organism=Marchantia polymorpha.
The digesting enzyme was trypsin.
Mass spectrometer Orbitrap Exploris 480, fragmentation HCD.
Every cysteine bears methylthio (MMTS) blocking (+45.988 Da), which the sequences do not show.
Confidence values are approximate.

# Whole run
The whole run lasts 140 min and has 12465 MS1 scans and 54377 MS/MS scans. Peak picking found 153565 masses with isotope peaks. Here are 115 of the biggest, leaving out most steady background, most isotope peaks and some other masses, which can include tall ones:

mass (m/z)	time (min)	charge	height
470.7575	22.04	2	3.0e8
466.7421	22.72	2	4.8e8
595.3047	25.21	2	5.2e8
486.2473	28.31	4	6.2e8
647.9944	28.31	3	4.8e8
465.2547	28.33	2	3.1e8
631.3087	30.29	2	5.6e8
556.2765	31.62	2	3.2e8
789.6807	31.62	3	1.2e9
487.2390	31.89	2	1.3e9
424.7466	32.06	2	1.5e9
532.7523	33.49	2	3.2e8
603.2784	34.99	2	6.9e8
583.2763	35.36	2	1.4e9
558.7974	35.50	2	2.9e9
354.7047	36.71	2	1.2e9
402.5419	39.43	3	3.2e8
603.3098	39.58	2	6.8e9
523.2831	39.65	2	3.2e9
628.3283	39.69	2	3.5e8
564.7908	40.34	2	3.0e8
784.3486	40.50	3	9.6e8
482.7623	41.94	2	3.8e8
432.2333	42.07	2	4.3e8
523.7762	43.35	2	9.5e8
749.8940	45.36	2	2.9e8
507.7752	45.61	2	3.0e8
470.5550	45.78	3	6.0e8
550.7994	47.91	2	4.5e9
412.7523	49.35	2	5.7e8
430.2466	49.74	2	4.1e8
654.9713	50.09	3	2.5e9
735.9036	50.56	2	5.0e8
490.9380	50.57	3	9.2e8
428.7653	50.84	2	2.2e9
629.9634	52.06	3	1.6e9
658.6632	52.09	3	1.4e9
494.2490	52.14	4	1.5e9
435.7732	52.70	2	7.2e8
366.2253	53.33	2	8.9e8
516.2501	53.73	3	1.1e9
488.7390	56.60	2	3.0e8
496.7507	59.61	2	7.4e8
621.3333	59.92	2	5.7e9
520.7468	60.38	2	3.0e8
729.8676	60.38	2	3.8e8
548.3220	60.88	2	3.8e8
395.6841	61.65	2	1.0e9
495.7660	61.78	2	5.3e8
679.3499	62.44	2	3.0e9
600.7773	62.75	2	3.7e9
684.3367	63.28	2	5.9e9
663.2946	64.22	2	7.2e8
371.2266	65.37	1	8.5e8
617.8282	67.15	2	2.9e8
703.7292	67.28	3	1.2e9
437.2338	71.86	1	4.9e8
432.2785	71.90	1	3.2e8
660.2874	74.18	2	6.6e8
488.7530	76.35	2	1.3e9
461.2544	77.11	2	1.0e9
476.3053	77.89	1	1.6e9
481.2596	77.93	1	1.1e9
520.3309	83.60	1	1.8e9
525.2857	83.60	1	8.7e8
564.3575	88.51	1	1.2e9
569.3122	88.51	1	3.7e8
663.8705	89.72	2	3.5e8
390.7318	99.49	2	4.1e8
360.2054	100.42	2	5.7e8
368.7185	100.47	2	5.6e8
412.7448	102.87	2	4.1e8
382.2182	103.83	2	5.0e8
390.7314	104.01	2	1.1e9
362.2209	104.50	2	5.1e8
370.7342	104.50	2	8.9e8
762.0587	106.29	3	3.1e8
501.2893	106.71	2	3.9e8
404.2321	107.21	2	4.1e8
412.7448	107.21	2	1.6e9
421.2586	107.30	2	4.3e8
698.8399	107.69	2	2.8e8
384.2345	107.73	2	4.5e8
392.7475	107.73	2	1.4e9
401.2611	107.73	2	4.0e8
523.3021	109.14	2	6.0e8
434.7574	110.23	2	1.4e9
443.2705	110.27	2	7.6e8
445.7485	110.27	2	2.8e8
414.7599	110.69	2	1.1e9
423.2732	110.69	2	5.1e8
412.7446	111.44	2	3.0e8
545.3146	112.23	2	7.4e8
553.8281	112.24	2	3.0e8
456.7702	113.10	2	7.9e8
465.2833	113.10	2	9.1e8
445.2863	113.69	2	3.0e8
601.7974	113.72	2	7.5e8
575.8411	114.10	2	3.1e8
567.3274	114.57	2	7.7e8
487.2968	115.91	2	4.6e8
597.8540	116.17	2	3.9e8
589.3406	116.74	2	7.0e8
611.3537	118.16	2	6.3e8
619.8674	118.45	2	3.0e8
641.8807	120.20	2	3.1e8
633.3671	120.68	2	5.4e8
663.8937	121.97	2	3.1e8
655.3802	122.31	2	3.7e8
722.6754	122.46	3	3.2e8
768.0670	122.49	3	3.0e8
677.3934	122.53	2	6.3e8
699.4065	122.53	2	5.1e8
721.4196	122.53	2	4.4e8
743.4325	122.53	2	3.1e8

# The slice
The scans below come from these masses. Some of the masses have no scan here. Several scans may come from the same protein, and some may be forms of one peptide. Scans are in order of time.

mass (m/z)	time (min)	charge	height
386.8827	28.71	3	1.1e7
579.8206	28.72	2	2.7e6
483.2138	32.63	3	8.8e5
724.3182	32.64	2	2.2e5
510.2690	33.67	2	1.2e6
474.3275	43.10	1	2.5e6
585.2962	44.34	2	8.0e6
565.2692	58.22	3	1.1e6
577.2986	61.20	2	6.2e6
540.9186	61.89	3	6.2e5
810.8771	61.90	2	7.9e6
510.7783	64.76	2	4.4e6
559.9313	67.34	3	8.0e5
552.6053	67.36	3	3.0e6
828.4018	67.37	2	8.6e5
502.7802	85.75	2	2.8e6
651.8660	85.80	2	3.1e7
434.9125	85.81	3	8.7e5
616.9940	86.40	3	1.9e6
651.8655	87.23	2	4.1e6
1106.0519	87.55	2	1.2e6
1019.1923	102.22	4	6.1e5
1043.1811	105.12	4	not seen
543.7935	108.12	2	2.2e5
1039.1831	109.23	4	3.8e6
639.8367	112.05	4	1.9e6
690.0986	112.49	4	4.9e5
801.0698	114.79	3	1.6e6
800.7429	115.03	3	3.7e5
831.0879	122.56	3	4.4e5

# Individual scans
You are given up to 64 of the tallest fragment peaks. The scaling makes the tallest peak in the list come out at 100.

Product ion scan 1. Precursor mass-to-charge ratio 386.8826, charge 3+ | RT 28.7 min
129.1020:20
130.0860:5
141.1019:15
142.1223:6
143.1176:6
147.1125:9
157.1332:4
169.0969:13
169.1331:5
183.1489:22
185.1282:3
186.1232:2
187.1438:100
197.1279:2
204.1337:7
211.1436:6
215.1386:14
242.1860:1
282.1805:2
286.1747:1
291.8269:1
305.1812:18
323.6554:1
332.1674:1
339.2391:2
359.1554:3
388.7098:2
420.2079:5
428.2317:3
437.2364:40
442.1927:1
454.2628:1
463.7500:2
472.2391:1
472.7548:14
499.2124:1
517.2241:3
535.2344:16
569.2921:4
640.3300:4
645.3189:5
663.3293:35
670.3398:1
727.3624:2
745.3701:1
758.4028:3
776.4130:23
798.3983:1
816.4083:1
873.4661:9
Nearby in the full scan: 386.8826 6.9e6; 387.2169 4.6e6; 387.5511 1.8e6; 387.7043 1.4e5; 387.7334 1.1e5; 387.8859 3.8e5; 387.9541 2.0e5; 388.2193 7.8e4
Candidates, best first: {"TIAPIKDDTGK": "99%"}
Protein: non-specific serine/threonine protein kinase (AXG93_2587s1380, A0A176WSA1)
Matched peaks:
129.10	y1-H2O
130.09	y1-NH3
141.10	internal AP-CO
147.11	y1
157.13	internal IA-CO
169.10	internal AP
183.15	internal PI-CO
185.13	internal IA
186.12	y2-H2O
187.14	a2
197.13	b2-H2O
204.13	y2
211.14	internal PI
215.14	b2
242.19	internal IK
282.18	internal IAP
286.17	b3
291.83	y8 3+
305.18	y3
323.66	y6-NH3 2+
332.17	y6 2+
339.24	internal PIK
359.16	internal KDD
388.71	y7 2+
420.21	y4
428.23	y8-H2O 2+
437.24	y8 2+
454.26	internal PIKD
463.75	y9-H2O 2+
472.24	internal IKDD
472.75	y9 2+
517.22	y5-H2O
535.23	y5
569.29	internal PIKDD
645.32	y6-H2O
663.33	y6
670.34	internal PIKDDT
758.40	y7-H2O
776.41	y7
873.47	y8

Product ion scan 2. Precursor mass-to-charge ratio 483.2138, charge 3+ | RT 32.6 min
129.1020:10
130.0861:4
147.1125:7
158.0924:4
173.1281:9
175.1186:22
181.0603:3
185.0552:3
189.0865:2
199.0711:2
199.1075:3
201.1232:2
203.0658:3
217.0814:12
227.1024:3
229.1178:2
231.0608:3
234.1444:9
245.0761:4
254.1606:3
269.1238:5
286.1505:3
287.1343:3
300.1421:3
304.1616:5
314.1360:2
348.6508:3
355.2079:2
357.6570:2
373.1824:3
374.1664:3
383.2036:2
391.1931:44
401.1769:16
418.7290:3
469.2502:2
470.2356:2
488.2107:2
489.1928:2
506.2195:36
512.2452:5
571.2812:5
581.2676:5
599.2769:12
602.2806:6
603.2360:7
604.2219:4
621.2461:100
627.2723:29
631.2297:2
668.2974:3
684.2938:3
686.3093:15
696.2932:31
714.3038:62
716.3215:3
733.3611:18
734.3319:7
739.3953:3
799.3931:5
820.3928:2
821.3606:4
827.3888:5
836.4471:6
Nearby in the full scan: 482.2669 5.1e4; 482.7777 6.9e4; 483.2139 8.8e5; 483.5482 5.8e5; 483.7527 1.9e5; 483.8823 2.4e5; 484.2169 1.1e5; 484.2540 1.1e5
Candidates, best first: {"DERPESIDDSER": "99%"}
Protein: non-specific serine/threonine protein kinase (AXG93_2587s1380, A0A176WSA1)
Matched peaks:
158.09	y1-NH3
173.13	internal SI-CO
175.12	y1
185.06	internal DS-H2O
199.11	internal PE-CO
201.12	internal SI
203.07	internal DS
217.08	a2
227.10	internal PE
229.12	internal ID
231.06	internal DD
245.08	b2
254.16	internal RP
286.15	y2-H2O
287.13	y2-NH3
304.16	y2
314.14	b5 2+
348.65	b6-H2O 2+
357.66	b6 2+
373.18	a3
374.17	y3-NH3
383.20	internal ERP
391.19	y3
401.18	b3
470.24	internal RPES
488.21	y4-H2O
489.19	y4-NH3
506.22	y4
512.25	internal ERPE
599.28	a5
602.28	y10 2+
603.24	y5-H2O
604.22	y5-NH3
621.25	y5
627.27	b5
686.31	a6
696.29	b6-H2O
714.30	b6
716.32	y6-H2O
734.33	y6
799.39	a7
821.36	y7
827.39	b7

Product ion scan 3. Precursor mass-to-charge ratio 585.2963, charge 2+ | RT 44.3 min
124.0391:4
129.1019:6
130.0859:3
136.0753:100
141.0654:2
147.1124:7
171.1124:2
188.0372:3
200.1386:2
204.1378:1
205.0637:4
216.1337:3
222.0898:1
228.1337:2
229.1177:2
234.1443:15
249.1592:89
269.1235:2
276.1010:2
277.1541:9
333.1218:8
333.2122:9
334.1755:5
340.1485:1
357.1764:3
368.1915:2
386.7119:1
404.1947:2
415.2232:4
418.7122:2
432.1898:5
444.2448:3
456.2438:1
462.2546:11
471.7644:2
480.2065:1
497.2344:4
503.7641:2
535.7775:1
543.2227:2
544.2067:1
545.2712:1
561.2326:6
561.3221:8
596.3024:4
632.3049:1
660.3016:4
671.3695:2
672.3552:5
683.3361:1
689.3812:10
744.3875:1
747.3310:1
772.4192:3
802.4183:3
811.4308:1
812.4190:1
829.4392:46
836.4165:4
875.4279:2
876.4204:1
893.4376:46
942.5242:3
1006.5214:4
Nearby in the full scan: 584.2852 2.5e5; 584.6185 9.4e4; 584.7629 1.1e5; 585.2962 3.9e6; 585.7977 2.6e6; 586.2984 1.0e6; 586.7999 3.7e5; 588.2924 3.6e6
Candidates, best first: {"YIGM(ox)QVEVSK": "99%"}
Protein: non-specific serine/threonine protein kinase (AXG93_2587s1380, A0A176WSA1)
Matched peaks:
129.10	y1-H2O
130.09	y1-NH3
136.08	immonium Y
147.11	y1
171.11	internal IG
200.14	internal QV-CO
205.06	internal GM(ox)
216.13	y2-H2O
228.13	internal QV
229.12	internal VE
234.14	y2
249.16	a2
276.10	internal M(ox)Q
277.15	b2
333.12	internal GM(ox)Q
333.21	y3
334.18	b3
357.18	internal QVE
386.71	y7-CH4SO 2+
418.71	y7 2+
432.19	internal GM(ox)QV
444.24	y4-H2O
456.24	internal QVEV
462.25	y4
471.76	y9-CH4SO 2+
503.76	y9 2+
545.27	b5-CH4SO
561.32	y5
671.37	y6-H2O
672.36	y6-NH3
689.38	y6
772.42	y7-CH4SO
829.44	y8-CH4SO
836.42	y7
875.43	y8-H2O
893.44	y8
942.52	y9-CH4SO
1006.52	y9

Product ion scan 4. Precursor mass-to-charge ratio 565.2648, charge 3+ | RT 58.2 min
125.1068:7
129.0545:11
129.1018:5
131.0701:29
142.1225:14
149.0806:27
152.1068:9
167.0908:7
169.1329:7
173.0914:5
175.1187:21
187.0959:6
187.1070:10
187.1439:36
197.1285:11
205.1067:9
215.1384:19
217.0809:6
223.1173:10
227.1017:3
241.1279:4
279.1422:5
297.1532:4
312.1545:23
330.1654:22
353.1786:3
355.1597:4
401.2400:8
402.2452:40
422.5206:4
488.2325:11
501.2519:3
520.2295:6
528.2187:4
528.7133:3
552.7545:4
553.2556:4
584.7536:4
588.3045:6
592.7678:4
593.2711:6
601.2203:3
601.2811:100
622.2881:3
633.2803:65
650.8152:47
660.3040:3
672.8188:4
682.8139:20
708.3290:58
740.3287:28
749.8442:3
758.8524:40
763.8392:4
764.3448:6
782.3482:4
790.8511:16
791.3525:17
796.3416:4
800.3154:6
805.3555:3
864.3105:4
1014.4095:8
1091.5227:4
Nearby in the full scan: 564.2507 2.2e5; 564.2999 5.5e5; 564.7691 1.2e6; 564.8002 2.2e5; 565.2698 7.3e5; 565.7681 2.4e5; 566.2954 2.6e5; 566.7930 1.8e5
Candidates, best first: {"LTDVPEQPGM(ox)ADGGLR plus a sodium ion in place of a proton (+21.982 Da), site not determined": "85%", "none of these": "15%"}
Protein: non-specific serine/threonine protein kinase (AXG93_2587s1380, A0A176WSA1)
Matched peaks:
175.12	y1
187.14	a2
197.13	b2-H2O
215.14	b2
312.15	b3-H2O
330.17	b3
402.25	y4
552.75	y11-CH4SO 2+
553.26	y11-CH4SO 2+ 13C
584.75	y11 2+
588.30	y6
601.28	y12-CH4SO 2+
633.28	y12 2+
650.82	y13-CH4SO 2+
682.81	y13 2+
708.33	y14-CH4SO 2+
740.33	y14 2+
758.85	y15-CH4SO 2+
790.85	y15 2+
791.35	y15 2+ 13C

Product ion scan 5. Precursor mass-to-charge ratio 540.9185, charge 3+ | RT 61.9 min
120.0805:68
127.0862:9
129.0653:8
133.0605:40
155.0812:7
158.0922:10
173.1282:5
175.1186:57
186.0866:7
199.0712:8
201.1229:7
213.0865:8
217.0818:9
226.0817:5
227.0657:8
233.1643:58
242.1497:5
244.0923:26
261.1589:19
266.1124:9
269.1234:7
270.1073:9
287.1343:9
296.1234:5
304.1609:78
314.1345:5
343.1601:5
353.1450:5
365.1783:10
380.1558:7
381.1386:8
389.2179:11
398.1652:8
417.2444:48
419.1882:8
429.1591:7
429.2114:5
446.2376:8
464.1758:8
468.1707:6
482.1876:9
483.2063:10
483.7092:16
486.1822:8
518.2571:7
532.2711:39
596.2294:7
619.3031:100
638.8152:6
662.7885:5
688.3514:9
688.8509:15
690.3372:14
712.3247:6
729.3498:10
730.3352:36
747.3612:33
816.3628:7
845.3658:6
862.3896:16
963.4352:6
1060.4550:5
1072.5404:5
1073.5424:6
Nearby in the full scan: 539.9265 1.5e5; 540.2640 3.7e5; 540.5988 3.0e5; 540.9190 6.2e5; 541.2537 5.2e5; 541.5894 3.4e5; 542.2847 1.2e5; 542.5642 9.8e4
Candidates, best first: {"FLQGPDTDQSDIER": "99%"}
Protein: non-specific serine/threonine protein kinase (AXG93_2587s1380, A0A176WSA1)
Matched peaks:
120.08	immonium F
127.09	internal GP-CO
155.08	internal GP
158.09	y1-NH3
175.12	y1
186.09	internal QG
199.07	internal DT-H2O
213.09	internal PD
217.08	internal DT
233.16	a2
242.15	internal LQ
244.09	internal DQ
261.16	b2
270.11	internal GPD
287.13	y2-NH3
296.12	internal PDT-H2O
304.16	y2
314.13	internal PDT
365.18	y6-H2O 2+
389.22	b3
398.17	internal QGPD
417.24	y3
429.16	internal PDTD
429.21	b4-NH3
446.24	b4
532.27	y4
619.30	y5
729.35	y6-H2O
730.34	y6-NH3
747.36	y6
845.37	y7-NH3
862.39	y7
963.44	y8
1060.46	y9-H2O

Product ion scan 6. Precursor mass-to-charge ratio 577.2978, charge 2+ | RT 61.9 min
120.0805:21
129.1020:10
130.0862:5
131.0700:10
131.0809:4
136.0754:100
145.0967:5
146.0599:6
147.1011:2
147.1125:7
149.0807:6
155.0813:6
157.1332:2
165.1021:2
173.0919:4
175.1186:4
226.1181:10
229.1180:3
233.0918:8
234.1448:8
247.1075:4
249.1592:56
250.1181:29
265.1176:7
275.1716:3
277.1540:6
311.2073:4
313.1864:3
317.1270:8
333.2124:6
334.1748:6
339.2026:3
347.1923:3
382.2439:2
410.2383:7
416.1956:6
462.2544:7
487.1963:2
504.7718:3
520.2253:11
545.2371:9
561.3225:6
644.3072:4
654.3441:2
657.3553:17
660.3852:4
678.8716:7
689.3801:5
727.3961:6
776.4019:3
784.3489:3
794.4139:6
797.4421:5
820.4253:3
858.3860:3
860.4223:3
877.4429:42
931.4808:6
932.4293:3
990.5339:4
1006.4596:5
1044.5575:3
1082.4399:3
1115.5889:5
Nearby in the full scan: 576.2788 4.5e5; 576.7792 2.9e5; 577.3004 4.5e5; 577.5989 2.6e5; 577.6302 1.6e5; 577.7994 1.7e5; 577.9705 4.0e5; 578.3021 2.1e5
Against scan 3, this peptide measures about 16.00 Da lighter. Recurring here: scan 3's b2, b3, y1, y2, y3, y4, y5 and y6. Shifted by that mass: that scan's y7 to 820.43, y8 to 877.44, y9 to 990.53.
Candidates, best first: {"YIGMQVEVSK": "99%"}
Protein: non-specific serine/threonine protein kinase (AXG93_2587s1380, A0A176WSA1)
Matched peaks:
129.10	y1-H2O
130.09	y1-NH3
136.08	immonium Y
147.11	y1
229.12	internal VE
234.14	y2
249.16	a2
277.15	b2
317.13	internal GMQ
333.21	y3
334.17	b3
416.20	internal GMQV
462.25	y4
561.32	y5
689.38	y6
820.43	y7
860.42	y8-NH3
877.44	y8
990.53	y9

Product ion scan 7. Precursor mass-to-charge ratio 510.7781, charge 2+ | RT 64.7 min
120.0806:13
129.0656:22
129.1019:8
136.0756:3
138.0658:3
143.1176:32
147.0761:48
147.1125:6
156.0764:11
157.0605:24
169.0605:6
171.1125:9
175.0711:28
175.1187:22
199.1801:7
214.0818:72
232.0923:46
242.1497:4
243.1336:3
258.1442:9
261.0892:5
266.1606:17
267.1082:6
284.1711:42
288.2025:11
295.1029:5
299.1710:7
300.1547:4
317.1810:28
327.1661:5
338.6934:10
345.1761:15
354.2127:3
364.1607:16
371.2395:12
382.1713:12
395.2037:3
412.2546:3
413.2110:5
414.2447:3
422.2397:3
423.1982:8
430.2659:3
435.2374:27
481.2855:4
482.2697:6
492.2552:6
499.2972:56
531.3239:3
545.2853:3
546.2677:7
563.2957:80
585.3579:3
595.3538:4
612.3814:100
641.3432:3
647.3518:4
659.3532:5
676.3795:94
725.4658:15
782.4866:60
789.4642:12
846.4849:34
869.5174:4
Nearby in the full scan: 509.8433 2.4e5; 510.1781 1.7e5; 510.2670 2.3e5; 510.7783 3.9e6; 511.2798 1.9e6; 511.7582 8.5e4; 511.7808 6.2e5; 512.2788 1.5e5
Candidates, best first: {"SSGLLQM(ox)LR": "99%"}
Protein: non-specific serine/threonine protein kinase (AXG93_2587s1380, A0A176WSA1)
Matched peaks:
143.12	internal GL-CO
147.08	a2
157.06	b2-H2O
171.11	internal GL
175.07	b2
175.12	y1
214.08	b3-H2O
232.09	b3
242.15	internal LQ
258.14	internal SGL
288.20	y2
317.18	a4
327.17	b4-H2O
338.69	y5 2+
345.18	b4
371.24	y3-CH4SO
412.25	internal GLLQ
435.24	y3
499.30	y4-CH4SO
545.29	y4-H2O
546.27	y4-NH3
563.30	y4
612.38	y5-CH4SO
659.35	y5-NH3
676.38	y5
725.47	y6-CH4SO
782.49	y7-CH4SO
789.46	y6
846.48	y7
869.52	y8-CH4SO

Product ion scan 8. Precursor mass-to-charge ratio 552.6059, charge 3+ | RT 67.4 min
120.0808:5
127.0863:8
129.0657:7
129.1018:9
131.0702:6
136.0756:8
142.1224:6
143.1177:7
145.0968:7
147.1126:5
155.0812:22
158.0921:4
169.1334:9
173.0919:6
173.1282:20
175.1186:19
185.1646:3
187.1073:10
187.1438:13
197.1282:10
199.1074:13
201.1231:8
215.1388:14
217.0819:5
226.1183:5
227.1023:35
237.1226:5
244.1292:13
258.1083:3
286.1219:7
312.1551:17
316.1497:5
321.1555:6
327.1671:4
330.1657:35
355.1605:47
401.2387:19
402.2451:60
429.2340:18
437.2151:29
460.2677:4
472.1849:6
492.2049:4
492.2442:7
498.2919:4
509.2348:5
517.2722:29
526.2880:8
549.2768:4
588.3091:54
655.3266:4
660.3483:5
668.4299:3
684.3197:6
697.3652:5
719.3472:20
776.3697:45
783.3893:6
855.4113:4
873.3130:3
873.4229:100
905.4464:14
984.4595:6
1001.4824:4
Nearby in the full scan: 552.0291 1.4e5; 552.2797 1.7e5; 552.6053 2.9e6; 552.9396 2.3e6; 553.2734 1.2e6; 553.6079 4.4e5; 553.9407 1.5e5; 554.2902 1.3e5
Relative to scan 4, this peptide measures about 37.98 Da lighter. The peaks in common include scan 4's b2, b3, y1, y4 and y6.
Candidates, best first: {"LTDVPEQPGMADGGLR": "99%"}
Protein: non-specific serine/threonine protein kinase (AXG93_2587s1380, A0A176WSA1)
Matched peaks:
127.09	internal PG-CO
155.08	internal PG
158.09	y1-NH3
175.12	y1
187.14	a2
197.13	b2-H2O
199.11	internal PE-CO
215.14	b2
217.08	internal TD
226.12	internal QP
227.10	internal PE
258.11	internal EQ
286.12	internal PGM
312.16	b3-H2O
316.15	internal TDV
330.17	b3
355.16	internal PEQ
401.24	a4
402.25	y4
429.23	b4
437.22	y9 2+
472.18	internal PGMAD
492.24	y10-H2O 2+
498.29	a5
509.23	internal PEQPG
517.27	y5
526.29	b5
588.31	y6
655.33	b6
719.35	y7
776.37	y8
783.39	b7
855.41	y9-H2O
873.42	y9
984.46	y10-NH3
1001.48	y10

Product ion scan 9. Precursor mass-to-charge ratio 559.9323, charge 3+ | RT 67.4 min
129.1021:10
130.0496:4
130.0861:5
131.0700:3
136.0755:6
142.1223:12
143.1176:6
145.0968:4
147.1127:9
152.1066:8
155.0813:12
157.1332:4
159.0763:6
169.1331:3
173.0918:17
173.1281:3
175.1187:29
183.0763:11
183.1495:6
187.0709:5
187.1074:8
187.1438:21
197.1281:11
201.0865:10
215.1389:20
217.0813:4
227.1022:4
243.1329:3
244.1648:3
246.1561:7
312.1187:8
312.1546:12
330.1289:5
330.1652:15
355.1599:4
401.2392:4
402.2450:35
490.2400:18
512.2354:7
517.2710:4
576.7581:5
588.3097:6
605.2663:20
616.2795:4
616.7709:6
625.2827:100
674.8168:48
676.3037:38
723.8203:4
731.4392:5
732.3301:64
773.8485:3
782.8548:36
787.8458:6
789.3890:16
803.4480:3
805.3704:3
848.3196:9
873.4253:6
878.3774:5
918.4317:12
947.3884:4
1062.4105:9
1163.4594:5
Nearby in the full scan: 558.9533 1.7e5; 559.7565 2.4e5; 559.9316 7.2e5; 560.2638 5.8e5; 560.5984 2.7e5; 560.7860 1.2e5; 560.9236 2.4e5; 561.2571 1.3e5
Compared with scan 4, this peptide measures about 16.00 Da lighter. The peaks in common include that scan's b2, b3, y1, y4 and y6. Moved by the same mass, divided by the ion's charge: scan 4's y11 2+ to 576.76, y12 2+ to 625.28, y13 2+ to 674.82, y14 2+ to 732.33, y15 2+ to 782.85.
Candidates, best first: {"LTDVPEQPGMADGGLR with a sodium ion in place of a proton (+21.982 Da) (unlocalised)": "90%"}
Protein: non-specific serine/threonine protein kinase (AXG93_2587s1380, A0A176WSA1)
Matched peaks:
155.08	internal PG
159.08	internal AD-CO
175.12	y1
187.07	internal AD
187.14	a2
197.13	b2-H2O
215.14	b2
217.08	internal TD
312.15	b3-H2O
330.17	b3
402.25	y4
517.27	y5
576.76	y11 2+
588.31	y6
616.28	y12-H2O 2+
616.77	y12-NH3 2+
625.28	y12 2+
674.82	y13 2+
723.82	y14-NH3 2+
732.33	y14 2+
773.85	y15-H2O 2+
782.85	y15 2+
805.37	b7
873.43	y9

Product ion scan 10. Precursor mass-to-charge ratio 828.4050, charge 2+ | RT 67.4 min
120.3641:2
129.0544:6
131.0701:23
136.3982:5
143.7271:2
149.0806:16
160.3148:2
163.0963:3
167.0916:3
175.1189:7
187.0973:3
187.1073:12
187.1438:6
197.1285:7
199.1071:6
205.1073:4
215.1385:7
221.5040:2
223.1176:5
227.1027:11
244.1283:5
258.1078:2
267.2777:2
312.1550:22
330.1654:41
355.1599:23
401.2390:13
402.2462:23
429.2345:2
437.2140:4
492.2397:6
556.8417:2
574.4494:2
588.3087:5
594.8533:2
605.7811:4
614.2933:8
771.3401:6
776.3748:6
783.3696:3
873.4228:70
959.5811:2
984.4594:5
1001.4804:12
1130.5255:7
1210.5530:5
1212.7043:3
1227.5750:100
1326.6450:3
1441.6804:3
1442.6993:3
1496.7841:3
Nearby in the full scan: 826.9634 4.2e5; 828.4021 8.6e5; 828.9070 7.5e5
The same neutral mass as scan 8, at another charge and at about the same time. The peaks in common include scan 8's b4, y1, y4, y6, y8, y9, y9 2+ and y10.
Candidates, best first: {"LTDVPEQPGMADGGLR": "99%"}
Protein: non-specific serine/threonine protein kinase (AXG93_2587s1380, A0A176WSA1)
Matched peaks:
175.12	y1
187.14	a2
197.13	b2-H2O
199.11	internal PE-CO
215.14	b2
227.10	internal PE
258.11	internal EQ
312.16	b3-H2O
330.17	b3
355.16	internal PEQ
401.24	a4
402.25	y4
429.23	b4
437.21	y9 2+
492.24	y10-H2O 2+
588.31	y6
605.78	y12-NH3 2+
614.29	y12 2+
776.37	y8
873.42	y9
984.46	y10-NH3
1001.48	y10
1130.53	y11
1210.55	y12-NH3
1227.58	y12
1326.65	y13
1441.68	y14

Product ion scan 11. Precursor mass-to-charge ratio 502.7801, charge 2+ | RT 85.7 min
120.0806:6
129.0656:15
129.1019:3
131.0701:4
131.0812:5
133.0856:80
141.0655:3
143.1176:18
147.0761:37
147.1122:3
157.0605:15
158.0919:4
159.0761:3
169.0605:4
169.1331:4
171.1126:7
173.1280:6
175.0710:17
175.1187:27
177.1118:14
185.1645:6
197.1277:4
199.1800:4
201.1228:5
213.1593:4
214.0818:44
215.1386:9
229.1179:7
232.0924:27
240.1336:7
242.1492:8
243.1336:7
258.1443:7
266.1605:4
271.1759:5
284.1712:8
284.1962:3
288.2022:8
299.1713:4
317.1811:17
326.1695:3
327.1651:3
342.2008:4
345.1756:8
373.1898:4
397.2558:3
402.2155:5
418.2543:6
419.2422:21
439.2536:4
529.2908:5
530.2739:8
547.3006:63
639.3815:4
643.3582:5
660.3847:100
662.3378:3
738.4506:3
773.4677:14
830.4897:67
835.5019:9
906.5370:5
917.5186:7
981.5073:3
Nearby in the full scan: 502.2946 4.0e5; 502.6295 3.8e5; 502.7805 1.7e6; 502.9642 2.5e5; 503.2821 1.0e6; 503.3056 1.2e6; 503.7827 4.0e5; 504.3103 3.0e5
Against scan 7, this peptide measures about 16.00 Da lighter. Recurring here: scan 7's b2, b3, b4, y1 and y2. Shifted by that mass: that scan's y3 to 419.24, y4 to 547.30, y5 to 660.38, y6 to 773.47, y7 to 830.49.
Candidates, best first: {"SSGLLQMLR": "99%"}
Protein: non-specific serine/threonine protein kinase (AXG93_2587s1380, A0A176WSA1)
Matched peaks:
143.12	internal GL-CO
147.08	a2
157.06	b2-H2O
158.09	y1-NH3
171.11	internal GL
175.07	b2
175.12	y1
214.08	b3-H2O
232.09	b3
240.13	internal SGL-H2O
242.15	internal LQ
258.14	internal SGL
271.18	y2-NH3
284.20	internal GLL
288.20	y2
317.18	a4
327.17	b4-H2O
345.18	b4
373.19	internal LQM
402.22	y3-NH3
419.24	y3
529.29	y4-H2O
530.27	y4-NH3
547.30	y4
643.36	y5-NH3
660.38	y5
773.47	y6
830.49	y7
917.52	y8

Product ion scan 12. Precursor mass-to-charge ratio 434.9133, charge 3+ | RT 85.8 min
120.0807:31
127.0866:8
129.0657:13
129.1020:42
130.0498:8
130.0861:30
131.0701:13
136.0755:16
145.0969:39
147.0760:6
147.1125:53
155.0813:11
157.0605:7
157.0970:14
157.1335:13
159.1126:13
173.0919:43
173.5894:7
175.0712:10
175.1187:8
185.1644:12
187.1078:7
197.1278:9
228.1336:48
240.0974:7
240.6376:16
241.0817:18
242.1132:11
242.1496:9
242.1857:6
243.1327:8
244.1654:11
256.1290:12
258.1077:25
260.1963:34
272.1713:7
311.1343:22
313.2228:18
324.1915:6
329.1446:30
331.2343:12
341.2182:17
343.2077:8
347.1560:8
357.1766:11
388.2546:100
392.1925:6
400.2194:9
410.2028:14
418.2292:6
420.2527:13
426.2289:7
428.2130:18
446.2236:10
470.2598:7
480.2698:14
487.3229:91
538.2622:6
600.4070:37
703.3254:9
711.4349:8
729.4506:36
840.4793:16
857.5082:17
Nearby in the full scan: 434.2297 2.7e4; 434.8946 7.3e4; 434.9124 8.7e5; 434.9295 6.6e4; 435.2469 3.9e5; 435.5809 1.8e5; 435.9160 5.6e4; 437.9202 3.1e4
Candidates, best first: {"ATSSVQELVGALK": "99%"}
Protein: non-specific serine/threonine protein kinase (AXG93_2587s1380, A0A176WSA1)
Matched peaks:
129.07	internal GA
129.10	y1-H2O
130.09	y1-NH3
145.10	a2
147.08	internal SS-CO
147.11	y1
155.08	b2-H2O
157.06	internal SS-H2O
157.10	internal VG
159.11	internal SV-CO
173.09	b2
175.07	internal SS
187.11	internal SV
228.13	internal VQ
240.10	internal QE-H2O
242.11	b3-H2O
242.15	internal GAL
242.19	y2-H2O
243.13	internal EL
244.17	y5 2+
258.11	internal QE
260.20	y2
313.22	y3-H2O
329.14	b4-H2O
331.23	y3
341.22	internal LVGA
347.16	b4
357.18	internal VQE
388.25	y4
418.23	a5
420.25	y8-H2O 2+
428.21	b5-H2O
446.22	b5
470.26	internal VQEL
487.32	y5
600.41	y6
703.33	b7
711.43	y7-H2O
729.45	y7
840.48	y8-NH3
857.51	y8

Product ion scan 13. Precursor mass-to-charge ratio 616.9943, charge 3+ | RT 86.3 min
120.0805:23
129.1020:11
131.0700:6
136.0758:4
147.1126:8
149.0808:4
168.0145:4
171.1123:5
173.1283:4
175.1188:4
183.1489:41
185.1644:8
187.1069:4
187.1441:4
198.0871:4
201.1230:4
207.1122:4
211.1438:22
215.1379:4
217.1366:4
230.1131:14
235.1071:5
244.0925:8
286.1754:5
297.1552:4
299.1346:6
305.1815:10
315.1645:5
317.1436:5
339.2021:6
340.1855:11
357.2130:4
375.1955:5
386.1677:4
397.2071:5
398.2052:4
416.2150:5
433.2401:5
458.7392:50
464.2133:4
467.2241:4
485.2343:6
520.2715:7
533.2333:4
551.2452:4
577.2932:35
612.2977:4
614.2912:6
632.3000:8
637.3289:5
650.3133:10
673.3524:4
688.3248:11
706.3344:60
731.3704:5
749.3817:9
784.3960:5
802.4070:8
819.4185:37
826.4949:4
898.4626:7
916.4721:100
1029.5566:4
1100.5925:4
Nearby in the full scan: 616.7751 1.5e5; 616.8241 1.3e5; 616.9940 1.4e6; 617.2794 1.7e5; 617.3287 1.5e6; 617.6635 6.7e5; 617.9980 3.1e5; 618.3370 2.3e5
Candidates, best first: {"FSTQSVVALPLEGSQSAK": "99%"}
Protein: non-specific serine/threonine protein kinase (AXG93_2587s1380, A0A176WSA1)
Matched peaks:
120.08	immonium F
129.10	y1-H2O
147.11	y1
171.11	internal VA
183.15	internal LP-CO
187.11	internal SV
201.12	y2-NH3
207.11	a2
211.14	internal LP
230.11	internal TQ
235.11	b2
286.18	internal SVV
297.16	internal QSV-H2O
299.13	internal STQ-H2O
305.18	y3
315.16	internal QSV
317.14	internal STQ
340.19	internal PLE
357.21	internal SVVA
397.21	internal PLEG
416.22	y4-NH3
433.24	y4
458.74	y9 2+
464.21	b4
520.27	y5
533.23	b5-H2O
551.25	b5
577.29	y6
612.30	internal PLEGSQ
632.30	b6-H2O
650.31	b6
688.32	y7-H2O
706.33	y7
731.37	b7-H2O
749.38	b7
802.41	b8-H2O
819.42	y8
898.46	y9-H2O
916.47	y9
1029.56	y10
1100.59	y11

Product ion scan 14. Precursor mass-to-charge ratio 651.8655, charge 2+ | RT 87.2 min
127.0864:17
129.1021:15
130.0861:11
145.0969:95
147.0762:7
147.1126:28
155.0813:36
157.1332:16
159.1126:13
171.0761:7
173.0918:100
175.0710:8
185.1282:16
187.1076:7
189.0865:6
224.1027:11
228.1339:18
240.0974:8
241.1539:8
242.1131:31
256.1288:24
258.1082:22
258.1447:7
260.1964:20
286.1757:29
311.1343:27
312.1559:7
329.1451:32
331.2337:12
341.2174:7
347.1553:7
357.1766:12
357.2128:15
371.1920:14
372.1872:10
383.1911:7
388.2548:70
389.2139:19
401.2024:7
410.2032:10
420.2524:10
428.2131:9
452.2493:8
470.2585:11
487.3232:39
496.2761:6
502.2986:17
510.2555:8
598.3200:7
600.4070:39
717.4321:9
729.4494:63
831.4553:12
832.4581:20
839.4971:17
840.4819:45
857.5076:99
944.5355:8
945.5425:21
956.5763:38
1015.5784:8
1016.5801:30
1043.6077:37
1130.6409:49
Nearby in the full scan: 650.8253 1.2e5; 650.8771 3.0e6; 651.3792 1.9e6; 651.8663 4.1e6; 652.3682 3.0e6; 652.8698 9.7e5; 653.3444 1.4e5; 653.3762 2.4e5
The same neutral mass as scan 12, in a different charge state. Shared peaks include scan 12's y1, y2, y3, y4, y5, y6, y7 and y8.
Candidates, best first: {"ATSSVQELVGALK": "99%"}
Protein: non-specific serine/threonine protein kinase (AXG93_2587s1380, A0A176WSA1)
Matched peaks:
129.10	y1-H2O
130.09	y1-NH3
145.10	a2
147.08	internal SS-CO
147.11	y1
155.08	b2-H2O
157.13	internal AL-CO
159.11	internal SV-CO
171.08	internal TS-H2O
173.09	b2
175.07	internal SS
185.13	internal AL
187.11	internal SV
189.09	internal TS
228.13	internal VQ
240.10	internal QE-H2O
242.11	b3-H2O
258.11	internal QE
260.20	y2
329.15	b4-H2O
331.23	y3
341.22	internal LVGA
347.16	b4
357.18	internal VQE
371.19	internal QEL
388.25	y4
420.25	y8-H2O 2+
428.21	b5-H2O
470.26	internal VQEL
487.32	y5
600.41	y6
729.45	y7
839.50	y8-H2O
840.48	y8-NH3
857.51	y8
956.58	y9
1043.61	y10
1130.64	y11
Probable co-eluting peptide: TAIAIDTILNQK, charge 2, m/z 650.88; its peaks: b3 286.18, b4 357.21, y3 389.21, y4 502.30, y7 831.46, y8 944.54, y9 1015.58

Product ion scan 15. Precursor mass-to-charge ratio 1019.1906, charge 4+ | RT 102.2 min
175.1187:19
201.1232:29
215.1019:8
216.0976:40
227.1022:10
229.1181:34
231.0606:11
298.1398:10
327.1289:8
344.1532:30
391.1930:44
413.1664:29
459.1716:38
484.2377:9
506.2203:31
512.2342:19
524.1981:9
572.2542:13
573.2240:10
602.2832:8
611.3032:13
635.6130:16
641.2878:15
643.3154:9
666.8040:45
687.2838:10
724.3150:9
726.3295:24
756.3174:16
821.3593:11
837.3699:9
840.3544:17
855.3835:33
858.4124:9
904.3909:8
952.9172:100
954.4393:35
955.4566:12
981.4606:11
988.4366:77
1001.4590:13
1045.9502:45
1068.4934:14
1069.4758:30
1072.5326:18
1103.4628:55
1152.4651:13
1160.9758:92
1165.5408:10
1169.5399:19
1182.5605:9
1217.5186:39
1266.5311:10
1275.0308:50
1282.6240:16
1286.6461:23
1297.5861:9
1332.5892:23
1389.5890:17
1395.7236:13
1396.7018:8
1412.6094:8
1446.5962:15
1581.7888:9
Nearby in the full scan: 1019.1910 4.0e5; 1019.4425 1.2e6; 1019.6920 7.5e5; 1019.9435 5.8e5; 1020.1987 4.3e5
Against scan 2, the neutral mass is about 2626.11 Da heavier. Recurring here: that scan's y1, y3, y4, y7 and y10 2+.
Candidates, best first: {"SQQPEADVVDIDDLDLDDDAPQTMDERPESIDDSER": "99%"}
Protein: non-specific serine/threonine protein kinase (AXG93_2587s1380, A0A176WSA1)
Matched peaks:
175.12	y1
201.12	internal SI
215.10	internal DV
216.10	b2
227.10	internal PE
229.12	internal DI
231.06	internal DD
298.14	internal PEA
327.13	b3-NH3
344.15	b3
391.19	y3
413.17	internal PEAD
459.17	internal DIDD
506.22	y4
512.23	internal PEADV
602.28	y10 2+
611.30	internal PEADVV
635.61	y16 3+
641.29	b6
666.80	y11 2+
724.32	y12 2+
756.32	b7
821.36	y7
837.37	b8-H2O
840.35	y14 2+
855.38	b8
904.39	y15 2+
952.92	y16 2+
988.44	y17 2+
1045.95	y18 2+
1069.48	b10
1103.46	y19 2+
1152.47	y20-NH3 2+
1160.98	y20 2+
1165.54	b11-NH3
1182.56	b11
1217.52	y21 2+
1275.03	y22 2+
1297.59	b12
1332.59	y11
1412.61	b13
1446.60	y25 2+

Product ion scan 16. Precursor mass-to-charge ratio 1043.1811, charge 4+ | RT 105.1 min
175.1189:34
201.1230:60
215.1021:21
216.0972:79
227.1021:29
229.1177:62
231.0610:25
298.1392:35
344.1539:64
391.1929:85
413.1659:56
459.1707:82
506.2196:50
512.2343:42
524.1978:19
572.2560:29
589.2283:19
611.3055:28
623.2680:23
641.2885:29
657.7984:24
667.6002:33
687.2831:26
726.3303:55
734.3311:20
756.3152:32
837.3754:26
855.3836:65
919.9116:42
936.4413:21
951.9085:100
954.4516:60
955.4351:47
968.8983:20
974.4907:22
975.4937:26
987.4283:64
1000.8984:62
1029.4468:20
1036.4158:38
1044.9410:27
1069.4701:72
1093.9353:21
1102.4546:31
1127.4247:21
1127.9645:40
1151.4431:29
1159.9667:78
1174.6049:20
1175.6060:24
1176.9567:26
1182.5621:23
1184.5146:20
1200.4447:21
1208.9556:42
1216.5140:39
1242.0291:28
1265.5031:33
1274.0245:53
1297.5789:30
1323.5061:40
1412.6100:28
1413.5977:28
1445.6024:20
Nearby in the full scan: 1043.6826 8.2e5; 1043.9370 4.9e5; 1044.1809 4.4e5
Compared with scan 15, the neutral mass is about 95.96 Da heavier. Recurring here: scan 15's b8, b10, b11, b12, b13, y1, y3 and y4. Moved by the same mass, divided by the ion's charge: that scan's y16 2+ to 1000.90, y16 3+ to 667.60, y17 2+ to 1036.42, y18 2+ to 1093.94, y19 2+ to 1151.44.
Candidates, best first: {"SQQPEADVVDIDDLDLDDDAPQTM(ox)DERPES(ph)IDDSER": "95%"}
Protein: non-specific serine/threonine protein kinase (AXG93_2587s1380, A0A176WSA1)
Matched peaks:
175.12	y1
201.12	internal DI-CO
215.10	internal DV
216.10	b2
227.10	internal PE
229.12	internal DI
231.06	internal DD
298.14	internal PEA
344.15	b3
391.19	y3
413.17	internal PEAD
459.17	internal DIDD
506.22	y4
512.23	internal PEADV
589.23	internal PQTM(ox)D
611.31	internal PEADVV
641.29	b6
657.80	y11-H3PO4 2+
667.60	y16 3+
734.33	y6
756.32	b7
837.38	b8-H2O
855.38	b8
936.44	b9-H2O
951.91	y16-H3PO4 2+
954.45	b9
968.90	y16-CH4SO 2+
987.43	y17-H3PO4 2+
1000.90	y16 2+
1029.45	y9-H3PO4
1036.42	y17 2+
1044.94	y18-H3PO4 2+
1069.47	b10
1093.94	y18 2+
1102.45	y19-H3PO4 2+
1127.42	y9
1151.44	y19 2+
1159.97	y20-H3PO4 2+
1176.96	y20-CH4SO 2+
1182.56	b11
1200.44	y20-NH3 2+
1208.96	y20 2+
1216.51	y21-H3PO4 2+
1265.50	y21 2+
1274.02	y22-H3PO4 2+
1297.58	b12
1412.61	b13
1445.60	y25-H3PO4 2+

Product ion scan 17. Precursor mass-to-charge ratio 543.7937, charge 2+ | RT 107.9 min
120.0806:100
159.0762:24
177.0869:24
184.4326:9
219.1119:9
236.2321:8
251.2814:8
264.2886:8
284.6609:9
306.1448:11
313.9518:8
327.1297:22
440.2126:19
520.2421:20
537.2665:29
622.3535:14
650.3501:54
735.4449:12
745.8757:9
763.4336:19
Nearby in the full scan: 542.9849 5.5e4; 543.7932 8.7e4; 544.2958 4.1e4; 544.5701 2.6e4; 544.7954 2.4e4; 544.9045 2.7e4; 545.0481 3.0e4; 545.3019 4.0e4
Candidates, best first: {"LPDNPIIFAS": "99%"}
Protein: non-specific serine/threonine protein kinase (AXG93_2587s1380, A0A176WSA1)
Matched peaks:
120.08	immonium F
159.08	y2-H2O
177.09	y2
219.11	internal FA
306.14	y3-H2O
327.13	internal PDN
440.21	b4
520.24	b5-NH3
537.27	b5
622.35	a6
650.35	b6
763.43	b7

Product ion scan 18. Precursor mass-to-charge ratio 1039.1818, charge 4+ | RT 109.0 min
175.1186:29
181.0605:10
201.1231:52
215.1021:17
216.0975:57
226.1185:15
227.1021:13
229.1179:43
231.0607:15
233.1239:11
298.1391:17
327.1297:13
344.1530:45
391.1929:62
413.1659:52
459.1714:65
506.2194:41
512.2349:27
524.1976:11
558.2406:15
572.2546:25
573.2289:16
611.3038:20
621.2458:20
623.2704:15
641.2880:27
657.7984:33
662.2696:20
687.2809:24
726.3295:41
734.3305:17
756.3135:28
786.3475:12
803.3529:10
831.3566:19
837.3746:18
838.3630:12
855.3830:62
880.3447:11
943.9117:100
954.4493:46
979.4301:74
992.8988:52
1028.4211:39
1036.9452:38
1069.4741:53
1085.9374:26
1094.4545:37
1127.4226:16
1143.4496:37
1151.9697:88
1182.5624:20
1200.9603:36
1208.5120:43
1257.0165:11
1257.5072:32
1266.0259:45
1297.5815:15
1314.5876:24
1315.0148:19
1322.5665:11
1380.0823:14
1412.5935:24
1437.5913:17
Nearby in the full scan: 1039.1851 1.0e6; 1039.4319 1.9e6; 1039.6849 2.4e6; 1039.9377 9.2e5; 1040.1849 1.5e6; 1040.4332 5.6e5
Against scan 16, the neutral mass is about 16.00 Da lighter. Shared peaks include scan 16's b10, b11, b12, y1, y3, y4, y6 and y9. Shifted by that mass, divided by the ion's charge: that scan's y16 2+ to 992.90, y16 3+ to 662.27, y17 2+ to 1028.42, y18 2+ to 1085.94, y19 2+ to 1143.45.
Candidates, best first: {"SQQPEADVVDIDDLDLDDDAPQTMDERPES(ph)IDDSER": "98%"}
Protein: non-specific serine/threonine protein kinase (AXG93_2587s1380, A0A176WSA1)
Matched peaks:
175.12	y1
201.12	internal DI-CO
215.10	internal DV
216.10	b2
226.12	internal QP
227.10	internal PE
229.12	internal DI
231.06	internal DD
298.14	internal PEA
327.13	b3-NH3
344.15	b3
391.19	y3
413.17	internal PEAD
459.17	internal DIDD
506.22	y4
512.23	internal PEADV
573.23	internal PQTMD
611.30	internal PEADVV
621.25	y5
641.29	b6
657.80	y11-H3PO4 2+
662.27	y16 3+
734.33	y6
756.31	b7
803.35	y7-H3PO4
831.36	y14-H3PO4 2+
837.37	b8-H2O
838.36	b8-NH3
855.38	b8
880.34	y14 2+
943.91	y16-H3PO4 2+
954.45	b9
979.43	y17-H3PO4 2+
992.90	y16 2+
1028.42	y17 2+
1036.95	y18-H3PO4 2+
1069.47	b10
1085.94	y18 2+
1094.45	y19-H3PO4 2+
1127.42	y9
1143.45	y19 2+
1151.97	y20-H3PO4 2+
1182.56	b11
1200.96	y20 2+
1208.51	y21-H3PO4 2+
1257.51	y21 2+
1266.03	y22-H3PO4 2+
1297.58	b12
1314.59	y11-H3PO4
1315.01	y22 2+
1322.57	y23-H3PO4 2+
1380.08	y24-H3PO4 2+
1437.59	y25-H3PO4 2+

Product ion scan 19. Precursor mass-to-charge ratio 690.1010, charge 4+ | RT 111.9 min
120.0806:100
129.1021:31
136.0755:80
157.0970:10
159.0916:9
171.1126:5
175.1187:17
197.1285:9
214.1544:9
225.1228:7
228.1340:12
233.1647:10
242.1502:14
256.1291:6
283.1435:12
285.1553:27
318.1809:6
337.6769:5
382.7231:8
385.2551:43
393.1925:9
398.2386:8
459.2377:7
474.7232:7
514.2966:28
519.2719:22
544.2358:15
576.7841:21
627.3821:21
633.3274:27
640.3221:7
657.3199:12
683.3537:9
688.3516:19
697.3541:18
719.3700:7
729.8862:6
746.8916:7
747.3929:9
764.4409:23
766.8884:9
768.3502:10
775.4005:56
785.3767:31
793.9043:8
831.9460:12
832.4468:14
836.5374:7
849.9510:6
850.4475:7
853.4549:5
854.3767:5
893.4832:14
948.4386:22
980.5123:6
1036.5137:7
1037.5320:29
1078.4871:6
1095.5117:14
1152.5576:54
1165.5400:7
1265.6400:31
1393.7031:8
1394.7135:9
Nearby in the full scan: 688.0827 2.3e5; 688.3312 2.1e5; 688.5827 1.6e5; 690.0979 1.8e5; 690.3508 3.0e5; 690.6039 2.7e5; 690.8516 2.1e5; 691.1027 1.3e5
Candidates, best first: {"DNKGELQYFIGVQLDGSEHIEPIR": "99%"}
Protein: non-specific serine/threonine protein kinase (AXG93_2587s1380, A0A176WSA1)
Matched peaks:
120.08	immonium F
129.10	internal GV-CO
136.08	immonium Y
157.10	internal GV
171.11	internal IG
175.12	y1
214.15	internal LQ-CO
228.13	internal VQ
242.15	internal LQ
285.16	internal GVQ
318.18	internal FIG
382.72	y6 2+
385.26	y3
393.19	b7 2+
398.24	internal IGVQ
474.72	b8 2+
514.30	y4
519.27	y9 2+
544.24	b5
576.78	y10 2+
627.38	y5
633.33	y11 2+
657.32	b6
688.35	y12-H2O 2+
697.35	y12 2+
746.89	y13 2+
747.39	y13 2+ 13C
764.44	y6
766.89	y14-NH3 2+
768.35	b7-NH3
775.40	y14 2+
785.38	b7
831.95	y15 2+
832.45	y15 2+ 13C
893.48	y7
948.44	b8
980.51	y8
1037.53	y9
1078.49	b9-NH3
1095.51	b9
1152.56	y10
1393.70	y12
1394.71	y12 13C

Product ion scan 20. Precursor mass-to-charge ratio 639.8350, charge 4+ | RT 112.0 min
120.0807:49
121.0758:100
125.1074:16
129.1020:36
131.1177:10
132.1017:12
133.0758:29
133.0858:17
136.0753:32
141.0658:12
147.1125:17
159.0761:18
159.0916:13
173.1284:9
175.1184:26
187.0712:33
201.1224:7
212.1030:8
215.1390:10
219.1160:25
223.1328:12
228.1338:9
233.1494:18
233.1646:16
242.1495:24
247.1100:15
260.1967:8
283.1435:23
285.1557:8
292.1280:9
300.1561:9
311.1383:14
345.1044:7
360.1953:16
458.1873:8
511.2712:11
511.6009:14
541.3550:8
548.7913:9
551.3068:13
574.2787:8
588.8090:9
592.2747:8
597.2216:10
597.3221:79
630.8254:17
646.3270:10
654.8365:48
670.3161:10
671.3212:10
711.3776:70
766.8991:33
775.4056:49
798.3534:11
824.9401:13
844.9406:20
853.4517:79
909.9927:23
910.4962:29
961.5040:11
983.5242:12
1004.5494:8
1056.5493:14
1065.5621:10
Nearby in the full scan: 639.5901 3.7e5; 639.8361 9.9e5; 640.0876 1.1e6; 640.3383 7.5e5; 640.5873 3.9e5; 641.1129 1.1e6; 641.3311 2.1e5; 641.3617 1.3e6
Candidates, best first: {"GELQYFIGVQLDGSEHIEPIRR": "99%"}
Protein: non-specific serine/threonine protein kinase (AXG93_2587s1380, A0A176WSA1)
Matched peaks:
120.08	immonium F
136.08	immonium Y
159.08	a2
175.12	y1
187.07	b2
228.13	internal VQ
242.15	internal LQ
283.14	internal YF-CO
285.16	internal GVQ
292.13	internal QY
300.16	b3
311.14	internal YF
541.36	y4
588.81	y10-NH3 2+
597.32	y10 2+
646.33	y11-NH3 2+
654.84	y11 2+
711.38	y12 2+
766.90	y13-NH3 2+
775.41	y13 2+
824.94	y14 2+
844.94	y15-NH3 2+
853.45	y15 2+
909.99	y16 2+
910.50	y16 2+ 13C
983.52	y17 2+
1056.55	y18-NH3 2+

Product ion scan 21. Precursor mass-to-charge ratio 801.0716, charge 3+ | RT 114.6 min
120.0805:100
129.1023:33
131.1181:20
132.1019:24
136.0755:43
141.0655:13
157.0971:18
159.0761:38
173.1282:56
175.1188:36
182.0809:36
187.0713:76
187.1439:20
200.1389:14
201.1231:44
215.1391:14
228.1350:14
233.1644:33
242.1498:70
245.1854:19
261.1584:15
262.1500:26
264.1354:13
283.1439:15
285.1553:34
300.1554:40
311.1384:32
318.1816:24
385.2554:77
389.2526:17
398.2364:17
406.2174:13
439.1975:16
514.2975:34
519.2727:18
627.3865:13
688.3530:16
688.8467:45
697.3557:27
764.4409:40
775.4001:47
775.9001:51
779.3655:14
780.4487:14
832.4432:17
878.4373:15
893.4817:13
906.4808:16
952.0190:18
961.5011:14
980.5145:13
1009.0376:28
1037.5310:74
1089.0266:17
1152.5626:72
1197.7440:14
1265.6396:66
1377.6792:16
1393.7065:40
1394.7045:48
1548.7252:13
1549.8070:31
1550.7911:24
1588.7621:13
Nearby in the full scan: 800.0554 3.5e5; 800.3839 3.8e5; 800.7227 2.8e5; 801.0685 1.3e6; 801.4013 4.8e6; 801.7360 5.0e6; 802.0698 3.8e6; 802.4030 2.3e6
Relative to scan 20, this peptide measures about 155.12 Da lighter. Shared peaks include that scan's b2, b3 and y1.
Candidates, best first: {"GELQ(deam)YFIGVQLDGSEHIEPIR": "80%", "GELQYFIGVQLDGSEHIEPIR at M+1": "5%", "none of these": "15%"}
The extra dalton could be deamidation or an isotope peak.
Protein: non-specific serine/threonine protein kinase (AXG93_2587s1380, A0A176WSA1)
Matched peaks, taking the likeliest candidate:
120.08	immonium F
129.10	internal GV-CO
136.08	immonium Y
157.10	internal GV
159.08	a2
175.12	y1
187.07	b2
200.14	internal VQ-CO
228.14	internal VQ
233.16	internal FI-CO
242.15	internal QL
261.16	internal FI
283.14	internal YF-CO
285.16	internal GVQ
300.16	b3
311.14	internal YF
318.18	internal FIG
385.26	y3
398.24	internal IGVQ
514.30	y4
519.27	y9 2+
627.39	y5
688.35	y12-H2O 2+
688.85	y12-NH3 2+
697.36	y12 2+
764.44	y6
775.40	y14 2+
775.90	y14 2+ 13C
893.48	y7
980.51	y8
1037.53	y9
1152.56	y10
1265.64	y11
1393.71	y12
1394.70	y12 13C
1549.81	y14

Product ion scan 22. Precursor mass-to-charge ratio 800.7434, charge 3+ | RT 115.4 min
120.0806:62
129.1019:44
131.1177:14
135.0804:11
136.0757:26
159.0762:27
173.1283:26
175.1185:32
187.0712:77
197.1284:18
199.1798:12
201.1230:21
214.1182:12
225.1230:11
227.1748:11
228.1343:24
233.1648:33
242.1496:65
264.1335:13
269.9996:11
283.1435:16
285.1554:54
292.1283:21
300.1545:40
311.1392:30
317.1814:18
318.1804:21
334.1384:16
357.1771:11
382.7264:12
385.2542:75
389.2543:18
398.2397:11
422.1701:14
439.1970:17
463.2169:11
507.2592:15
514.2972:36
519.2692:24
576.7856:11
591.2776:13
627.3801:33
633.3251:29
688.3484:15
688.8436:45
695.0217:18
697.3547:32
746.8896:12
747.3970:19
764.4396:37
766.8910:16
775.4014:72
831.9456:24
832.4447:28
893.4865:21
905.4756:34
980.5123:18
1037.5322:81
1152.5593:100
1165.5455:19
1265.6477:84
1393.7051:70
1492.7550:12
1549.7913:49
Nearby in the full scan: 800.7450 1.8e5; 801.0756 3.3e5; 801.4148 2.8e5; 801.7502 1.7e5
Compared with scan 20, this peptide measures about 156.10 Da lighter. The peaks in common include that scan's b2, b3 and y1. Shifted by that mass, divided by the ion's charge: that scan's y4 to 385.25 (y3 here), y10 2+ to 519.27 (y9 2+ here), y11 2+ to 576.79 (y10 2+ here), y12 2+ to 633.33 (y11 2+ here), y13 2+ to 697.35 (y12 2+ here).
Candidates, best first: {"GELQYFIGVQLDGSEHIEPIR": "99%"}
Protein: non-specific serine/threonine protein kinase (AXG93_2587s1380, A0A176WSA1)
Matched peaks:
120.08	immonium F
136.08	immonium Y
159.08	a2
175.12	y1
187.07	b2
228.13	internal VQ
242.15	internal LQ
264.13	internal QY-CO
283.14	internal YF-CO
285.16	internal GVQ
292.13	internal QY
300.15	b3
311.14	internal YF
318.18	internal FIG
357.18	internal QLD
382.73	y6 2+
385.25	y3
398.24	internal IGVQ
439.20	internal QYF
514.30	y4
519.27	y9 2+
576.79	y10 2+
591.28	b5
627.38	y5
633.33	y11 2+
688.35	y12-H2O 2+
688.84	y12-NH3 2+
697.35	y12 2+
746.89	y13 2+
747.40	y13 2+ 13C
764.44	y6
766.89	y14-NH3 2+
775.40	y14 2+
831.95	y15 2+
832.44	y15 2+ 13C
893.49	y7
905.48	y16 2+
980.51	y8
1037.53	y9
1152.56	y10
1265.65	y11
1393.71	y12
1549.79	y14

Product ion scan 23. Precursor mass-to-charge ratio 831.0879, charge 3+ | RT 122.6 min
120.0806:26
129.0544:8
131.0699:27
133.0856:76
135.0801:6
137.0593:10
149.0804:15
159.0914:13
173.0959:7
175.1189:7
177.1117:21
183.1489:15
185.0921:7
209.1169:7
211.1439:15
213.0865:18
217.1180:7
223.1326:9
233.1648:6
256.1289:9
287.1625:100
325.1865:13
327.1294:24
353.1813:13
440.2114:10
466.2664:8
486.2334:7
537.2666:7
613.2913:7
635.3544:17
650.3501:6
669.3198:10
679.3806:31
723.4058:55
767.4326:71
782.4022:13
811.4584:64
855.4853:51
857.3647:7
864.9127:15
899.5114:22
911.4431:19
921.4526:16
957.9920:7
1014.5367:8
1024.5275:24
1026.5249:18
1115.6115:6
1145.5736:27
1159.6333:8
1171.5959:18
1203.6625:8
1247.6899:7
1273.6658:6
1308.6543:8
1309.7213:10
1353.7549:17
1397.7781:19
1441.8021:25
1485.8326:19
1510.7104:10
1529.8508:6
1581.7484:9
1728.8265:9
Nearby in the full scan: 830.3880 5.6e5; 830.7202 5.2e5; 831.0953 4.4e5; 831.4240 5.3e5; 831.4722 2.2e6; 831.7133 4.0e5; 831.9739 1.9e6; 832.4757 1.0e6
Relative to scan 17, this peptide measures about 1404.67 Da heavier. The peaks in common include scan 17's b4, b5 and b6. Moved by the same mass: scan 17's y2 to 1581.75 (y13 here).
Candidates, best first: {"LPDNPIIFASDHFLELTEYTR": "99%"}
Protein: non-specific serine/threonine protein kinase (AXG93_2587s1380, A0A176WSA1)
Matched peaks:
120.08	immonium F
175.12	y1
183.15	a2
211.14	b2
325.19	internal NPI
327.13	internal PDN
440.21	b4
537.27	b5
650.35	b6
669.32	y5
782.40	y6
864.91	y14 2+
911.44	y7
921.45	y15 2+
1024.53	y8
1026.52	y17 2+
1171.60	y9
1308.65	y10
1510.71	y12
1581.75	y13
1728.83	y14

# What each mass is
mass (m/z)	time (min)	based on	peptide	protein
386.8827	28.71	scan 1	TIAPIKDDTGK	non-specific serine/threonine protein kinase (A0A176WSA1)
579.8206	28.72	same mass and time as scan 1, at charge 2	TIAPIKDDTGK	non-specific serine/threonine protein kinase (A0A176WSA1)
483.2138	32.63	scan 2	DERPESIDDSER	non-specific serine/threonine protein kinase (A0A176WSA1)
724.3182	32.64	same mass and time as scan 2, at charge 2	DERPESIDDSER	non-specific serine/threonine protein kinase (A0A176WSA1)
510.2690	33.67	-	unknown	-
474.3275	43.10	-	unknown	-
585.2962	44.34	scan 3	YIGM(ox)QVEVSK	non-specific serine/threonine protein kinase (A0A176WSA1)
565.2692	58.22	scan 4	LTDVPEQPGM(ox)ADGGLR and a sodium ion in place of a proton (+21.982 Da), position not fixed by the fragments	non-specific serine/threonine protein kinase (A0A176WSA1)
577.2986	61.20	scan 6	YIGMQVEVSK	non-specific serine/threonine protein kinase (A0A176WSA1)
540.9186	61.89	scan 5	FLQGPDTDQSDIER	non-specific serine/threonine protein kinase (A0A176WSA1)
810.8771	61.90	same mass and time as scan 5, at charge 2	FLQGPDTDQSDIER	non-specific serine/threonine protein kinase (A0A176WSA1)
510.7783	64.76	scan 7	SSGLLQM(ox)LR	non-specific serine/threonine protein kinase (A0A176WSA1)
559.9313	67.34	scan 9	LTDVPEQPGMADGGLR + a sodium ion in place of a proton (+21.982 Da) (site open)	non-specific serine/threonine protein kinase (A0A176WSA1)
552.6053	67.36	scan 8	LTDVPEQPGMADGGLR	non-specific serine/threonine protein kinase (A0A176WSA1)
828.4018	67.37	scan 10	LTDVPEQPGMADGGLR	non-specific serine/threonine protein kinase (A0A176WSA1)
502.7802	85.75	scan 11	SSGLLQMLR	non-specific serine/threonine protein kinase (A0A176WSA1)
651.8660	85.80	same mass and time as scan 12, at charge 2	ATSSVQELVGALK	non-specific serine/threonine protein kinase (A0A176WSA1)
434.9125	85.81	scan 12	ATSSVQELVGALK	non-specific serine/threonine protein kinase (A0A176WSA1)
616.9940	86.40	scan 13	FSTQSVVALPLEGSQSAK	non-specific serine/threonine protein kinase (A0A176WSA1)
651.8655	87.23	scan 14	ATSSVQELVGALK	non-specific serine/threonine protein kinase (A0A176WSA1)
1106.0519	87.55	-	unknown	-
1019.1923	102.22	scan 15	SQQPEADVVDIDDLDLDDDAPQTMDERPESIDDSER	non-specific serine/threonine protein kinase (A0A176WSA1)
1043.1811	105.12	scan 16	SQQPEADVVDIDDLDLDDDAPQTM(ox)DERPES(ph)IDDSER	non-specific serine/threonine protein kinase (A0A176WSA1)
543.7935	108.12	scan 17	LPDNPIIFAS	non-specific serine/threonine protein kinase (A0A176WSA1)
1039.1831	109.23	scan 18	SQQPEADVVDIDDLDLDDDAPQTMDERPES(ph)IDDSER	non-specific serine/threonine protein kinase (A0A176WSA1)
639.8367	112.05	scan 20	GELQYFIGVQLDGSEHIEPIRR	non-specific serine/threonine protein kinase (A0A176WSA1)
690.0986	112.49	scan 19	DNKGELQYFIGVQLDGSEHIEPIR	non-specific serine/threonine protein kinase (A0A176WSA1)
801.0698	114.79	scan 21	GELQ(deam)YFIGVQLDGSEHIEPIR (uncertain)	non-specific serine/threonine protein kinase (A0A176WSA1)
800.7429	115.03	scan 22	GELQYFIGVQLDGSEHIEPIR	non-specific serine/threonine protein kinase (A0A176WSA1)
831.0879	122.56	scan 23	LPDNPIIFASDHFLELTEYTR	non-specific serine/threonine protein kinase (A0A176WSA1)

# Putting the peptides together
- Scans 1, 2, 3, 4, 5, 6, 7, 8, 9, 10, 11, 12, 13, 14, 15, 16, 17, 18, 19, 20, 21, 22 and 23: 14 peptides of non-specific serine/threonine protein kinase (AXG93_2587s1380, A0A176WSA1). These scans cover residues 330-343, 373-383, 387-396, 426-438, 474-491, 502-517, 525-533, 537-572, 600-620 and 679-703 of its 1115 residues.